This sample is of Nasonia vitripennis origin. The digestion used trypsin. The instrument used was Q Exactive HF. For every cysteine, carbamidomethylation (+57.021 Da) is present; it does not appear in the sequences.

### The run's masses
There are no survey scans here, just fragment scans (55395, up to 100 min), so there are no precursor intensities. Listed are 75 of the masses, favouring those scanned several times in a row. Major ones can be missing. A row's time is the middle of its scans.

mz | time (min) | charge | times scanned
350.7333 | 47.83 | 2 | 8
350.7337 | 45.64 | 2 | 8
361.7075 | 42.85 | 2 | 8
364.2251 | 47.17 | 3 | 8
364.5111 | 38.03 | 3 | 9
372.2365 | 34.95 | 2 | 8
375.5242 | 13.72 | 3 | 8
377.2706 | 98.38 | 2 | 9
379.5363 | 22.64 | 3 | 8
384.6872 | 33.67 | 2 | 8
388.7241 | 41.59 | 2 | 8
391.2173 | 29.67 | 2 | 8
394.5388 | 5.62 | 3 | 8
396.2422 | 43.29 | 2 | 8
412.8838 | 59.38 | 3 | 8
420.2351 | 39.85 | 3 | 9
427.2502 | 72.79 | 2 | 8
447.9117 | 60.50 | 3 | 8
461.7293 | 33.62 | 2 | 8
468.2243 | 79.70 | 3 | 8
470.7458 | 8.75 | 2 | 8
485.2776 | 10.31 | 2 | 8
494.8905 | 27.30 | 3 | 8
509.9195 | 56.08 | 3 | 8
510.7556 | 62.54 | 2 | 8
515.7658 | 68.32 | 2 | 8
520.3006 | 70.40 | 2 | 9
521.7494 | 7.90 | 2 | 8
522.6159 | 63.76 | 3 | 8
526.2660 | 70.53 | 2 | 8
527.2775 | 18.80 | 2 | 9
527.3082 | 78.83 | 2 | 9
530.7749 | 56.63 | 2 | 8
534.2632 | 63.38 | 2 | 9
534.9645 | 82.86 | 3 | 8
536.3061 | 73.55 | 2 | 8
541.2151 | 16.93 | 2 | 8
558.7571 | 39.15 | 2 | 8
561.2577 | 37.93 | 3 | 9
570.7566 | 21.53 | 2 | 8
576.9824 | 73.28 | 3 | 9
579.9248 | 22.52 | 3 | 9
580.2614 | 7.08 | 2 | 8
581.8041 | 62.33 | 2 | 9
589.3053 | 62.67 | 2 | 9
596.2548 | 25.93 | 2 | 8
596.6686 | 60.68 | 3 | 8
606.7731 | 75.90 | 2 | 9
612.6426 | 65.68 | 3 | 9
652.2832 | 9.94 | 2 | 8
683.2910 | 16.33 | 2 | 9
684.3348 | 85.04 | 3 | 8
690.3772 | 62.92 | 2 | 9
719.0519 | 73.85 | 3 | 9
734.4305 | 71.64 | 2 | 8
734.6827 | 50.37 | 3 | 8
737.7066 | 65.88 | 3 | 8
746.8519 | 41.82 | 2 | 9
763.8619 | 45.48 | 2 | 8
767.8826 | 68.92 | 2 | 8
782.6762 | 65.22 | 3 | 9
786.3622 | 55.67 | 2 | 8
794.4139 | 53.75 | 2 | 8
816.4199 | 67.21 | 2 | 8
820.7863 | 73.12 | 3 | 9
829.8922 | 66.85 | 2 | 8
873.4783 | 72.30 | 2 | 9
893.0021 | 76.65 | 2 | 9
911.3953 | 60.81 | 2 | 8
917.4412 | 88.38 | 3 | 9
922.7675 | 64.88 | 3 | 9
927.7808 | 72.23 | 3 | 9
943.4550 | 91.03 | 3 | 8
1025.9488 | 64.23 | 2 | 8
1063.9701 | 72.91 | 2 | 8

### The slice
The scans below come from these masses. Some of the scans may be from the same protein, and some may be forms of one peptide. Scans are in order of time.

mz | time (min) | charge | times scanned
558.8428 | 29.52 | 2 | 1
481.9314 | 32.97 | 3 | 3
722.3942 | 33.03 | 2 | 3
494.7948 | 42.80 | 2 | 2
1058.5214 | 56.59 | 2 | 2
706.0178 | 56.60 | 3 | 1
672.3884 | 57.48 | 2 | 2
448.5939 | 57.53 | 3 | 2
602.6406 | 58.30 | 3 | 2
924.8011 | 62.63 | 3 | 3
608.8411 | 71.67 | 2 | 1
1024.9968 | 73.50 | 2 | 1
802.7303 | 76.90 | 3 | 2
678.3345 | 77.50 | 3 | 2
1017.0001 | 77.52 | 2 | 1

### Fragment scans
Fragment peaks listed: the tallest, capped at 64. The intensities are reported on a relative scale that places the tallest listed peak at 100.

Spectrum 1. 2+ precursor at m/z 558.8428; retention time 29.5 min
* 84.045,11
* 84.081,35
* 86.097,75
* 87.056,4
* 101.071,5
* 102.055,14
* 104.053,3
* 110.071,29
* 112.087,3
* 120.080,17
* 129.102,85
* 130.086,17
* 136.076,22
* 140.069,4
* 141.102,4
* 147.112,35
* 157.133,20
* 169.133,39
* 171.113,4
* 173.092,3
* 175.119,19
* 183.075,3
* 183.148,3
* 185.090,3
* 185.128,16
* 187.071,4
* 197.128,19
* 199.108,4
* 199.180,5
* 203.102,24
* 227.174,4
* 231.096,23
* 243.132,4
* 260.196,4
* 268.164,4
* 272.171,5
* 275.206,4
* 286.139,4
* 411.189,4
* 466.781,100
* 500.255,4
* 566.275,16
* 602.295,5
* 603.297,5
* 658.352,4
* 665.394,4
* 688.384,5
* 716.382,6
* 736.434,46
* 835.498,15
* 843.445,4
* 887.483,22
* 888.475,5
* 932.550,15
Peak assignments:
mz,ion
84.081,immonium K-NH3
86.097,immonium L/I
87.056,immonium N
129.102,y1-H2O
130.086,y1-NH3
136.076,immonium Y
147.112,y1
157.133,a2
169.133,int(PV-CO)
171.113,int(VA)
185.128,b2
197.128,int(PV)
268.164,int(APV)
275.206,y2
466.781,y8++
658.352,int(PVAYNI)
665.394,y5
736.434,y6
835.498,y7
932.550,y8
Peptide candidates: {"LAPVAYNIKK": 0.99}

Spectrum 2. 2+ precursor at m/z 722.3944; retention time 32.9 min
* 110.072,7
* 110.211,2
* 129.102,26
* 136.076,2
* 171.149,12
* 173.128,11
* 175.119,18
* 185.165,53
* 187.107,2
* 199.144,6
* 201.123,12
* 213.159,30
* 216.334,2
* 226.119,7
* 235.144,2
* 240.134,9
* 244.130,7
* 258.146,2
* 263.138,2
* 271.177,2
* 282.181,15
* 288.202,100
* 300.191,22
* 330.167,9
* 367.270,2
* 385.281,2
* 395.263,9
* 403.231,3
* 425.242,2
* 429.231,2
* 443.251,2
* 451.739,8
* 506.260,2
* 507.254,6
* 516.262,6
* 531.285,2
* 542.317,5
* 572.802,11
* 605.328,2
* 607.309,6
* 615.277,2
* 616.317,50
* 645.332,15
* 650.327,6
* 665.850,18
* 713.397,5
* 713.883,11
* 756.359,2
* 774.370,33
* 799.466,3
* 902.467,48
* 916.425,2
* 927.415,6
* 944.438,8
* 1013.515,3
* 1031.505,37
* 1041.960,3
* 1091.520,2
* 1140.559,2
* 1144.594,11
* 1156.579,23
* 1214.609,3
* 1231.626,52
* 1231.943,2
Peak assignments:
mz,ion
173.128,int(SL-CO)
175.119,y1
185.165,a2
187.107,int(VS)
201.123,int(SL)
213.159,b2
240.134,int(EK-H2O)
258.146,int(EK)
271.177,y2-NH3
282.181,b3-H2O
288.202,y2
300.191,b3
330.167,int(SLE)
395.263,b4-H2O
403.231,y3
429.231,int(VSLE)
451.739,y7++
507.254,y8-H2O++
516.262,y8++
531.285,y4
542.317,b5
572.802,y9++
607.309,y10-H2O++
616.317,y10++
645.332,y5
665.850,y11++
713.397,p-H2O++
713.883,p-NH3++
756.359,y6-H2O
774.370,y6
902.467,y7
1031.505,y8
1144.594,y9
1156.579,b10
1214.609,y10-NH3
1231.626,y10
Peptide candidates: {"LVSLEKENQDLR": 0.99}

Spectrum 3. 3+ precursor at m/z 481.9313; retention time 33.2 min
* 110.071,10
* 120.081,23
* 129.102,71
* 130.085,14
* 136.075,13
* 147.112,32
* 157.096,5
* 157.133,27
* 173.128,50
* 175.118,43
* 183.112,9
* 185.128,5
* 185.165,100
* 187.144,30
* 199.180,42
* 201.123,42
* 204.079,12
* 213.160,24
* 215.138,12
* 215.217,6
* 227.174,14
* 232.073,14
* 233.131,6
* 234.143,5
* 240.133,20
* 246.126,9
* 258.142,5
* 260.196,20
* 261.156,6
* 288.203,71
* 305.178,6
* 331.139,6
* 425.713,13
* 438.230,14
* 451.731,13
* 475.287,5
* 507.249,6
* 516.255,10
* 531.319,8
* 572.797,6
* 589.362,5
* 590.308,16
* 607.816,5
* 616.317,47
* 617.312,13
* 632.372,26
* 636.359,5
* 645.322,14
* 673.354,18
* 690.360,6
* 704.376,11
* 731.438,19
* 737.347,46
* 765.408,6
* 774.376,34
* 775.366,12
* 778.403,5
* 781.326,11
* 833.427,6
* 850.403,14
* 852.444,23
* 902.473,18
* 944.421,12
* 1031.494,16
Same neutral mass as scan 2, at another charge and at about the same time. Shared peaks include that scan's y5, y6, y7, y7++, y8, y8++, y9++ and y10++.
Peak assignments:
mz,ion
175.118,y1
185.165,a2
213.160,b2
288.203,y2
451.731,y7++
507.249,y8-H2O++
516.255,y8++
572.797,y9++
607.816,y10-NH3++
616.317,y10++
645.322,y5
774.376,y6
902.473,y7
1031.494,y8
Peptide candidates: {"LVSLEKENQDLR": 0.99}

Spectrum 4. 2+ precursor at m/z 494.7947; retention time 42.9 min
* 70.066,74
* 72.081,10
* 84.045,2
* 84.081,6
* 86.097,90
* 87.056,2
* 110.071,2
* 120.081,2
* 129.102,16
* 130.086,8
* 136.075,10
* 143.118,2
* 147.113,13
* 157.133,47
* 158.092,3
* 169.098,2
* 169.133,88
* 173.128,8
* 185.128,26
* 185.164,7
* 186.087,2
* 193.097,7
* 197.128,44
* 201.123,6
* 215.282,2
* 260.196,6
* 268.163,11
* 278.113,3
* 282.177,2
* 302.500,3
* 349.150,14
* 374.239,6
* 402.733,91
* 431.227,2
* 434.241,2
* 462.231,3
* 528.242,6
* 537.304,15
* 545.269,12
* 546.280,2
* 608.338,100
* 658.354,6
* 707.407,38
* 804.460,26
Relative to scan 1, the neutral mass is about 128.10 Da lighter. The peaks in common include that scan's b2 and y1. Moved by the same mass, divided by the ion's charge: that scan's y5 to 537.304 (y4 here), y6 to 608.338 (y5 here), y7 to 707.407 (y6 here), y8 to 804.460 (y7 here), y8++ to 402.733 (y7++ here).
Peak assignments:
mz,ion
70.066,immonium P
72.081,immonium V
84.081,immonium K-NH3
86.097,immonium L/I
87.056,immonium N
129.102,y1-H2O
130.086,y1-NH3
136.075,immonium Y
147.113,y1
157.133,a2
169.098,int(AP)
169.133,int(PV-CO)
185.128,b2
197.128,int(PV)
260.196,y2
268.163,int(APV)
278.113,int(YN)
349.150,int(AYN)
374.239,y3
402.733,y7++
431.227,int(PVAY)
462.231,int(AYNI)
537.304,y4
545.269,int(PVAYN)
608.338,y5
658.354,int(PVAYNI)
707.407,y6
804.460,y7
Peptide candidates: {"LAPVAYNIK": 0.99}

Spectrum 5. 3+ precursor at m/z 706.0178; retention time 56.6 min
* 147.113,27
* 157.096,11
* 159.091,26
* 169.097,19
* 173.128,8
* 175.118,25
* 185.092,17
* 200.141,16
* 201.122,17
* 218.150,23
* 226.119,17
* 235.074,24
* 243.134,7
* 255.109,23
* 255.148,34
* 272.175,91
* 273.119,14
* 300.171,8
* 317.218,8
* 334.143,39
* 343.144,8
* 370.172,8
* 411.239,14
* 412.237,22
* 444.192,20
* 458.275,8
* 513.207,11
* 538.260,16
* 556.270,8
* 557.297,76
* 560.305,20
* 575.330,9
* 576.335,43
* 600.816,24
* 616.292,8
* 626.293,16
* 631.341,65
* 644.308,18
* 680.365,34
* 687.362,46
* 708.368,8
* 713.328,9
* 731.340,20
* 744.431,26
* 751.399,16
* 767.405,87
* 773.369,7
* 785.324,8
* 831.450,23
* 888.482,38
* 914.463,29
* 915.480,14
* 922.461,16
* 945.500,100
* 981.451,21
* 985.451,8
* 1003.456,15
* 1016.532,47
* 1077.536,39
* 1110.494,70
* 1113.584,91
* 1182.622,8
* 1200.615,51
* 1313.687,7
Peak assignments:
mz,ion
147.113,y1
157.096,int(PS-CO)
169.097,int(PA)
185.092,int(PS)
200.141,y2-H2O
201.122,y2-NH3
218.150,y2
226.119,int(QP)
255.109,b3-H2O
273.119,b3
317.218,y3
370.172,b4
444.192,int(PSVC)
538.260,b6-H2O
556.270,b6
557.297,y12++
560.305,y5
600.816,y13++
631.341,y6
644.308,int(PSVCSI)
744.431,y7
785.324,b8-H2O
831.450,y8
888.482,y9
922.461,y19++
945.500,y10
985.451,b10-H2O
1003.456,b10
1016.532,y11
1113.584,y12
1182.622,y13-H2O
1200.615,y13
1313.687,y14
Peptide candidates: {"GSQPSVCSISPAGGSLANEVAK": 0.99}

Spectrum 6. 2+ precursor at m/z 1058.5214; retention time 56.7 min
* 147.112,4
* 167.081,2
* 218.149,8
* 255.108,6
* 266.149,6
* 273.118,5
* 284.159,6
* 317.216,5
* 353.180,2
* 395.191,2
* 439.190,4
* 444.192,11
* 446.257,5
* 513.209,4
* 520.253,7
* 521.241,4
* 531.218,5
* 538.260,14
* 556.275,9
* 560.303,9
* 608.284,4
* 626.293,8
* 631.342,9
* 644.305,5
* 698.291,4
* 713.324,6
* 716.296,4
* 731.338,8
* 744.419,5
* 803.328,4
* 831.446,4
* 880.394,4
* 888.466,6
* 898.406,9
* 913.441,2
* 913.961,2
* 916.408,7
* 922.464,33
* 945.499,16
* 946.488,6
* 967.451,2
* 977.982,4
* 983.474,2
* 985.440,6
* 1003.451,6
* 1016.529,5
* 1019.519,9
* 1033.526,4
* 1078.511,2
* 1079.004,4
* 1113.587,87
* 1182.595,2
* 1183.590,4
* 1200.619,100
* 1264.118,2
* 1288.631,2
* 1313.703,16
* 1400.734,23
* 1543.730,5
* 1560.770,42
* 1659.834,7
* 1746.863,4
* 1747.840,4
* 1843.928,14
The same neutral mass as scan 5, in a different charge state and at about the same time. Recurring here: that scan's y8, y9, y10, y11, y12, y13, y14 and y19++.
Peak assignments:
mz,ion
147.112,y1
218.149,y2
255.108,b3-H2O
266.149,int(PSV-H2O)
273.118,b3
284.159,int(PSV)
317.216,y3
439.190,b5-H2O
444.192,int(PSVC)
446.257,y4
531.218,int(PSVCS)
538.260,b6-H2O
556.275,b6
560.303,y5
631.342,y6
644.305,int(PSVCSI)
698.291,b7-H2O
716.296,b7
744.419,y7
803.328,b8
831.446,y8
888.466,y9
898.406,b9-H2O
913.441,y19-H2O++
913.961,y19-NH3++
916.408,b9
922.464,y19++
945.499,y10
977.982,y20-NH3++
985.440,b10-H2O
1003.451,b10
1016.529,y11
1113.587,y12
1182.595,y13-H2O
1183.590,y13-NH3
1200.619,y13
1313.703,y14
1400.734,y15
1543.730,y16-NH3
1560.770,y16
1659.834,y17
1746.863,y18
1843.928,y19
Peptide candidates: {"GSQPSVCSISPAGGSLANEVAK": 0.99}

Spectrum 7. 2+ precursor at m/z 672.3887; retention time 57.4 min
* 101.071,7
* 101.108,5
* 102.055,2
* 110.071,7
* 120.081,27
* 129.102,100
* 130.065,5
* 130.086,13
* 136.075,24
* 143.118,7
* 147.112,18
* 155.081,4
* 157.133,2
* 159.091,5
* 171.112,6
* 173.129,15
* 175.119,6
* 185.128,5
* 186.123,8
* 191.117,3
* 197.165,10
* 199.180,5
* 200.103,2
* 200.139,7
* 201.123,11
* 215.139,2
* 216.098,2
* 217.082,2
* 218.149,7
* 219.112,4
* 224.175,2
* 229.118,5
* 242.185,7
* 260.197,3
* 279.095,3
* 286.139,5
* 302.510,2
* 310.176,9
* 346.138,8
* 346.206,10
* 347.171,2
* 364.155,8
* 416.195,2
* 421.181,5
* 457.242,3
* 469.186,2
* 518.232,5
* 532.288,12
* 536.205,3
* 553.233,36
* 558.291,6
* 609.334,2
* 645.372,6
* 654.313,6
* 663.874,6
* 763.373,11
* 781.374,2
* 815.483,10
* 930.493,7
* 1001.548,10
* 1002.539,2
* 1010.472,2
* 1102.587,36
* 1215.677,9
Peak assignments:
mz,ion
101.108,a1
129.102,y1-H2O
130.086,y1-NH3
147.112,y1
159.091,immonium W
200.103,int(GAA)
200.139,y2-H2O
201.123,y2-NH3
218.149,y2
224.175,b2-H2O
242.185,b2
286.139,int(DGL)
346.206,y4
457.242,y9-NH3++
532.288,y5
645.372,y6
663.874,p-NH3++
815.483,y8
930.493,y9
1001.548,y10
1102.587,y11
1215.677,y12
Peptide candidates: {"KITADGLLWGAAK": 0.99}

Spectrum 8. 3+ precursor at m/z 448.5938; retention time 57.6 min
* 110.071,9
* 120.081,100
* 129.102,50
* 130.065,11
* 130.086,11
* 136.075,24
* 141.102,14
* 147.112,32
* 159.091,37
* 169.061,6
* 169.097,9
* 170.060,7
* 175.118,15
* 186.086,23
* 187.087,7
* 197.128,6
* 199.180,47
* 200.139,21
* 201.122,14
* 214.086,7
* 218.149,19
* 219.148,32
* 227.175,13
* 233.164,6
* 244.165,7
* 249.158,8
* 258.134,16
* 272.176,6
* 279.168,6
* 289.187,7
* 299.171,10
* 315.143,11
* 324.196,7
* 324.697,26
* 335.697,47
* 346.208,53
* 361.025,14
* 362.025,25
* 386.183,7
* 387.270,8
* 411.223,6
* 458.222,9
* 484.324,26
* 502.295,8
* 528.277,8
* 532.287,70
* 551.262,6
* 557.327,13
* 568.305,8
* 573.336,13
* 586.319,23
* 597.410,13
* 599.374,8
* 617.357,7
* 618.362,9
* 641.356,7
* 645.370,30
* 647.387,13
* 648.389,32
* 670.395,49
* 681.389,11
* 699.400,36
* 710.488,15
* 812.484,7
Same neutral mass as scan 7, in a different charge state and at about the same time. Recurring here: that scan's y1, y2, y4, y5 and y6.
Peak assignments:
mz,ion
129.102,y1-H2O
130.086,y1-NH3
147.112,y1
159.091,immonium W
200.139,y2-H2O
201.122,y2-NH3
218.149,y2
258.134,y5-NH3++
289.187,y3
315.143,int(WGA)
346.208,y4
386.183,int(WGAA)
532.287,y5
568.305,b6-H2O
586.319,b6
645.370,y6
681.389,b7-H2O
699.400,b7
812.484,b8
Peptide candidates: {"KITADGLLWGAAK": 0.99}

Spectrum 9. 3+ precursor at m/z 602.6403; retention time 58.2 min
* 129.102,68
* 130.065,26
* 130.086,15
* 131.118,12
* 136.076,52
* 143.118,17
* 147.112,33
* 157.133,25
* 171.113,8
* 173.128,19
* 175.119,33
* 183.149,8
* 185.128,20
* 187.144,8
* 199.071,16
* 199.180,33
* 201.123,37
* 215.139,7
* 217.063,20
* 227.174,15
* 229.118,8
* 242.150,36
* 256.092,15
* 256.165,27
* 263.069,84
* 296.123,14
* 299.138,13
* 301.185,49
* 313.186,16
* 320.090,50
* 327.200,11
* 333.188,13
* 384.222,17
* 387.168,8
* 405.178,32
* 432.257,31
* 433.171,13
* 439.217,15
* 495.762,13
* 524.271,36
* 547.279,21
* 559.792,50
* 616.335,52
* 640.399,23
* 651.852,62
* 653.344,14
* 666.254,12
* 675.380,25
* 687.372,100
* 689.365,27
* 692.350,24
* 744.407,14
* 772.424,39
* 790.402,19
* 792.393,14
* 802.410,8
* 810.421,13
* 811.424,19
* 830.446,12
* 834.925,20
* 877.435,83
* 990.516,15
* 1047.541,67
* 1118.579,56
Peak assignments:
mz,ion
143.118,int(GI-CO)
157.133,int(IA-CO)
171.113,int(GI)
173.128,int(IS-CO)
175.119,y1
185.128,int(IA)
199.071,b2-CH4SO
201.123,int(IS)
242.150,int(GIA)
256.092,b3-CH4SO
256.165,int(IAA)
263.069,b2
313.186,int(GIAA)
320.090,b3
327.200,int(AALA)
333.188,y3
405.178,a4
432.257,y4
433.171,b4
439.217,y8++
495.762,y9++
524.271,y10++
547.279,y5
559.792,y11++
616.335,y12++
651.852,y13++
675.380,y6
687.372,y14++
772.424,y16++
790.402,y7
877.435,y8
990.516,y9
1047.541,y10
1118.579,y11
Peptide candidates: {"M(ox)DGIAALAGISDKDVASR": 0.99}

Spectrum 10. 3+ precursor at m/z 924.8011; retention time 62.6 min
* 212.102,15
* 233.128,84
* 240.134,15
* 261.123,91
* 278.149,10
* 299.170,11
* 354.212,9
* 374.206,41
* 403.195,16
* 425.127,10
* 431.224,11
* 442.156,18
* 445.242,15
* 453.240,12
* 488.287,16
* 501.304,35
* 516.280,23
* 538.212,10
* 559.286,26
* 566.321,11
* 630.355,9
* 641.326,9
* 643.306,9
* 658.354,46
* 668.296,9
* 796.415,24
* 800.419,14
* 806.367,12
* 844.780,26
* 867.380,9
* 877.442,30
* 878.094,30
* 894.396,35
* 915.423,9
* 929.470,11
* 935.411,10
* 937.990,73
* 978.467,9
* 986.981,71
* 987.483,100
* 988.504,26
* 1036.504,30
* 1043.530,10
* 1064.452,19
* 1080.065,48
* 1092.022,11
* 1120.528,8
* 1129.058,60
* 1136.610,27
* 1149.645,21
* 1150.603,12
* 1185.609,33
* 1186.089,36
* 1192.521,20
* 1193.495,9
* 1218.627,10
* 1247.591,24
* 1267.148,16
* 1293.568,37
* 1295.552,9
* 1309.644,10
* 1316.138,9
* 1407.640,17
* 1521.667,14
Peak assignments:
mz,ion
212.102,int(PN)
233.128,int(PY-CO)
240.134,b3
261.123,int(PY)
299.170,int(LGQ)
354.212,int(PQK)
374.206,int(PYL)
403.195,b4
445.242,int(APYL)
488.287,a5
501.304,y4
516.280,b5
559.286,int(PYLGQ)
658.354,int(PYLGQV)
668.296,y5
796.415,y7-H3PO4
800.419,b8
877.442,y22+++
894.396,y7
937.990,y16-H3PO4++
978.467,y16-NH3++
986.981,y16++
987.483,y16++ isotope
1036.504,y17++
1080.065,y19-H3PO4++
1092.022,y18-NH3++
1120.528,y19-NH3++
1129.058,y19++
1136.610,y20-H3PO4++
1149.645,y10-H3PO4
1185.609,y20++
1247.591,y10
1267.148,y21++
1309.644,y11-H3PO4
1407.640,y11
Peptide candidates: {"AAPYLGQVPNLQICPQKPES(ph)PKEK": 0.90}

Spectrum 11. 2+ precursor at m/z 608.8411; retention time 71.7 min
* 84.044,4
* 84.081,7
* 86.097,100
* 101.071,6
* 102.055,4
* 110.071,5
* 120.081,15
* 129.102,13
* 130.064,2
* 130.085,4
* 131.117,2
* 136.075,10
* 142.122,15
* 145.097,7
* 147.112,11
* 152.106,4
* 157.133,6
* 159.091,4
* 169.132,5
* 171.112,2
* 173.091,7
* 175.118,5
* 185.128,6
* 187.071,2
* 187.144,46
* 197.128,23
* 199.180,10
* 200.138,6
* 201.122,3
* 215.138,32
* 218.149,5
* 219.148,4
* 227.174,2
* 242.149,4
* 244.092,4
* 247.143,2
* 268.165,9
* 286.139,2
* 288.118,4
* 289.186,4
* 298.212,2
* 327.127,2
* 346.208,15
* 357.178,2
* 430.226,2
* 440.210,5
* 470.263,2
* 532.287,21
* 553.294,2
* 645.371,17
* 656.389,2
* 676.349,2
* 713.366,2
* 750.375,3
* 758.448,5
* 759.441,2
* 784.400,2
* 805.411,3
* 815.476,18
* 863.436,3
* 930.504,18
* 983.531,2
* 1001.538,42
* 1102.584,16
Peak assignments:
mz,ion
84.081,immonium K-NH3
86.097,immonium L/I
129.102,y1-H2O
130.085,y1-NH3
145.097,int(TA-CO)
147.112,y1
159.091,immonium W
171.112,int(GL)
173.091,int(TA)
187.071,int(AD)
187.144,a2
197.128,b2-H2O
199.180,int(LL-CO)
200.138,y2-H2O
201.122,y2-NH3
215.138,b2
218.149,y2
227.174,int(LL)
244.092,int(ADG)
268.165,b3-H2O
286.139,int(DGL)
288.118,int(TAD)
289.186,y3
346.208,y4
357.178,int(ADGL)
440.210,b5-H2O
532.287,y5
553.294,b6-H2O
645.371,y6
758.448,y7
815.476,y8
930.504,y9
983.531,y10-H2O
1001.538,y10
1102.584,y11
Peptide candidates: {"ITADGLLWGAAK selected as M+1": 0.99}

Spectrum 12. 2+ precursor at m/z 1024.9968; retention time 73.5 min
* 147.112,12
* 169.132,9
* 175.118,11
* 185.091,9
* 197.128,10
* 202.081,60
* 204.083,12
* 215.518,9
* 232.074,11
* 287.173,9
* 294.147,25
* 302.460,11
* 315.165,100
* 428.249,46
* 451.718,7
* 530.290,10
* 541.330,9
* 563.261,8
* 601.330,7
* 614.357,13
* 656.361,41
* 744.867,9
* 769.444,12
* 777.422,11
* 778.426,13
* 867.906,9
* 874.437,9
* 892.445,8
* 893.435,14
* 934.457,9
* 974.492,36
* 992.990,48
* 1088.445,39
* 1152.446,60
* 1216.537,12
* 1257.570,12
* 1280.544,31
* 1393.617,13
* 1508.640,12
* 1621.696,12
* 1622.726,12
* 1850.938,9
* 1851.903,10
Peak assignments:
mz,ion
147.112,y1
202.081,b2
287.173,a3
294.147,y2
315.165,b3
428.249,b4
541.330,b5
656.361,b6
769.444,b7
867.906,y14++
992.990,p-CH4SO++
1088.445,y9-CH4SO
1152.446,y9
1216.537,y10-CH4SO
1280.544,y10
1393.617,y11
1508.640,y12
Peptide candidates: {"SNIILDIKPWDDETDM(ox)K": 0.99}

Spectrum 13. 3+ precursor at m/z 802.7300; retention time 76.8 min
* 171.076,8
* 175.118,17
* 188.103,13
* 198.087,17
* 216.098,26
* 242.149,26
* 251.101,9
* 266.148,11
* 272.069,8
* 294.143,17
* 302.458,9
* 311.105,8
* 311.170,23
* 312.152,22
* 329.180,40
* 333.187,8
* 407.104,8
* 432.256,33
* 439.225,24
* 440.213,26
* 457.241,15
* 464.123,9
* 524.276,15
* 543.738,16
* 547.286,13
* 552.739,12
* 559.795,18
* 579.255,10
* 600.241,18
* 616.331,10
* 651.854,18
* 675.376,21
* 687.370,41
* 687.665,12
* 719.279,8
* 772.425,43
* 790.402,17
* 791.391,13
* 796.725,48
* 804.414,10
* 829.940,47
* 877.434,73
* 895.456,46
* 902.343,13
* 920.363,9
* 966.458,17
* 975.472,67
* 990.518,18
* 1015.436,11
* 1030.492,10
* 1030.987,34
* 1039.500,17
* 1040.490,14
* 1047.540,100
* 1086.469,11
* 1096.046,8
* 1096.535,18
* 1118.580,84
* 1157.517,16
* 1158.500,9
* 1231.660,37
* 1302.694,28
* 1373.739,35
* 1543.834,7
Compared with scan 9, the neutral mass is about 600.27 Da heavier. The peaks in common include scan 9's y10, y10++, y11, y11++, y12++, y13++, y14++ and y16++. Moved by the same mass: scan 9's b3 to 920.363 (b8 here).
Peak assignments:
mz,ion
175.118,y1
188.103,a2
198.087,b2-H2O
216.098,b2
242.149,int(LQ)
311.170,b3-H2O
312.152,b3-NH3
329.180,b3
333.187,y3
407.104,int(CMD)
432.256,y4
439.225,y8++
440.213,b4-NH3
457.241,b4
464.123,int(CMDG)
524.276,y10++
547.286,y5
559.795,y11++
600.241,b5-NH3
616.331,y12++
651.854,y13++
675.376,y6
687.370,y14++
772.425,y16++
790.402,y7
796.725,p-H2O+++
829.940,y17++
877.434,y8
895.456,y18++
902.343,b8-H2O
920.363,b8
966.458,y19-H2O++
975.472,y19++
990.518,y9
1015.436,b9-H2O
1030.492,y20-H2O++
1030.987,y20-NH3++
1039.500,y20++
1047.540,y10
1086.469,b10-H2O
1096.046,y21++
1118.580,y11
1157.517,b11-H2O
1158.500,b11-NH3
1231.660,y12
1302.694,y13
1373.739,y14
1543.834,y16
Peptide candidates: {"QSLQCMDGIAALAGISDKDVASR": 0.99}

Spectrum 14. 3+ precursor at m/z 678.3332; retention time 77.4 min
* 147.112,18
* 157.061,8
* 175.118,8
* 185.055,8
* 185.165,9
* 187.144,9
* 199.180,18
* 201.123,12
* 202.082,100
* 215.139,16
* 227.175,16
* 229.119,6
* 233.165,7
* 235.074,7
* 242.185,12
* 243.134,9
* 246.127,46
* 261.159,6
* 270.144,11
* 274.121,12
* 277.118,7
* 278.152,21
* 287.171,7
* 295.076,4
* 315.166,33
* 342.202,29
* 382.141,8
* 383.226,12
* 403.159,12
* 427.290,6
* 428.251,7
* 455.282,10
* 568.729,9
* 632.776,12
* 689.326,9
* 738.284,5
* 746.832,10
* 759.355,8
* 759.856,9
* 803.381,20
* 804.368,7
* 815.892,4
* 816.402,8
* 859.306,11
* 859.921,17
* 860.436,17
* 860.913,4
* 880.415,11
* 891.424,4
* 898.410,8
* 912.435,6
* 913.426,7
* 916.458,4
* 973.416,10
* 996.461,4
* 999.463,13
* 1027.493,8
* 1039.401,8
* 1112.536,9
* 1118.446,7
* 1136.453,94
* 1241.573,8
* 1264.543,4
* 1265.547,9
Against scan 12, this peptide measures about 16.00 Da lighter. Shared peaks include scan 12's b2, b3, b4 and y1. Moved by the same mass, divided by the ion's charge: scan 12's y2 to 278.152, y9 to 1136.453, y10 to 1264.543, y14++ to 859.921.
Peak assignments:
mz,ion
147.112,y1
185.055,b2-NH3
199.180,int(II-CO)
201.123,int(LD-CO)
202.082,b2
227.175,int(II)
229.119,int(LD)
242.185,int(IK)
278.152,y2
287.171,a3
315.166,b3
342.202,int(ILD)
428.251,b4
455.282,int(IILD)
568.729,y9++
632.776,y10++
689.326,y11++
738.284,y6
746.832,y12++
803.381,y13++
859.921,y14++
916.458,y15++
1039.401,y8
1118.446,y9-H2O
1136.453,y9
1264.543,y10
Peptide candidates: {"SNIILDIKPWDDETDMK": 0.99}

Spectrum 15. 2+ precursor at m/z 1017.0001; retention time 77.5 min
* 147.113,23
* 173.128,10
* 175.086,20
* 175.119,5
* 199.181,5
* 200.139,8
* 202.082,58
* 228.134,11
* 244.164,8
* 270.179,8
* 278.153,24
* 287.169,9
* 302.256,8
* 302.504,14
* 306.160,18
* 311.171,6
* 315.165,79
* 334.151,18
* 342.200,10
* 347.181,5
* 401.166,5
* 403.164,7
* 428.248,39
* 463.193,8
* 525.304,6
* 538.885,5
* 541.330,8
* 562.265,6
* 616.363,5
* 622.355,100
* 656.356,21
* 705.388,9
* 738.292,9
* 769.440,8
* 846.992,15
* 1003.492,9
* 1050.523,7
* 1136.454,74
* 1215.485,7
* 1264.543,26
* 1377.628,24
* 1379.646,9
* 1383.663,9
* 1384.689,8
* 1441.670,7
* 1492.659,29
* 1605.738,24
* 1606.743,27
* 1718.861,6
Same neutral mass as scan 14, at another charge and at about the same time. Shared peaks include scan 14's b2, b3, b4, y1, y2, y6, y9 and y10.
Peak assignments:
mz,ion
147.113,y1
200.139,int(NI-CO)
202.082,b2
228.134,int(NI)
278.153,y2
287.169,a3
315.165,b3
342.200,int(ILD)
428.248,b4
541.330,b5
656.356,b6
738.292,y6
769.440,b7
1136.454,y9
1264.543,y10
1377.628,y11
1492.659,y12
1605.738,y13
1606.743,y13 isotope
Peptide candidates: {"SNIILDIKPWDDETDMK": 0.99}

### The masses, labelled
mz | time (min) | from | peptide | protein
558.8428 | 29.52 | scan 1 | LAPVAYNIKK | Elongation factor 1-delta (A0A7M7LIX1)
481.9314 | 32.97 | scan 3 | LVSLEKENQDLR | Elongation factor 1-delta (A0A7M7LIX1)
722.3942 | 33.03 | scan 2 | LVSLEKENQDLR | Elongation factor 1-delta (A0A7M7LIX1)
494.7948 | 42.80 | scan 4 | LAPVAYNIK | Elongation factor 1-delta (A0A7M7LIX1)
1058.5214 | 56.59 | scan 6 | GSQPSVCSISPAGGSLANEVAK | Elongation factor 1-delta (A0A7M7LIX1)
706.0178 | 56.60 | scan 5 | GSQPSVCSISPAGGSLANEVAK | Elongation factor 1-delta (A0A7M7LIX1)
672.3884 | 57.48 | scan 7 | KITADGLLWGAAK | Elongation factor 1-delta (A0A7M7LIX1)
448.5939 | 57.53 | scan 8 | KITADGLLWGAAK | Elongation factor 1-delta (A0A7M7LIX1)
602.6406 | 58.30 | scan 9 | M(ox)DGIAALAGISDKDVASR | Elongation factor 1-delta (A0A7M7LIX1)
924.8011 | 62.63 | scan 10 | AAPYLGQVPNLQICPQKPES(ph)PKEK | Elongation factor 1-delta (A0A7M7LIX1)
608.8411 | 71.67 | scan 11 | ITADGLLWGAAK selected as M+1 | Elongation factor 1-delta (A0A7M7LIX1)
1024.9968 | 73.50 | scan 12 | SNIILDIKPWDDETDM(ox)K | Elongation factor 1-delta (A0A7M7LIX1)
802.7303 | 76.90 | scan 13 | QSLQCMDGIAALAGISDKDVASR | Elongation factor 1-delta (A0A7M7LIX1)
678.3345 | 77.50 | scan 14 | SNIILDIKPWDDETDMK | Elongation factor 1-delta (A0A7M7LIX1)
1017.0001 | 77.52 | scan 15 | SNIILDIKPWDDETDMK | Elongation factor 1-delta (A0A7M7LIX1)

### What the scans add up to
- Scans 1, 2, 3, 4, 5, 6, 7, 8, 9, 10, 11, 12, 13, 14 and 15: 10 peptides of Elongation factor 1-delta (100117276, A0A7M7LIX1). These scans cover residues 183-204, 211-245, 269-292, 342-358 and 366-388 of its 427 residues.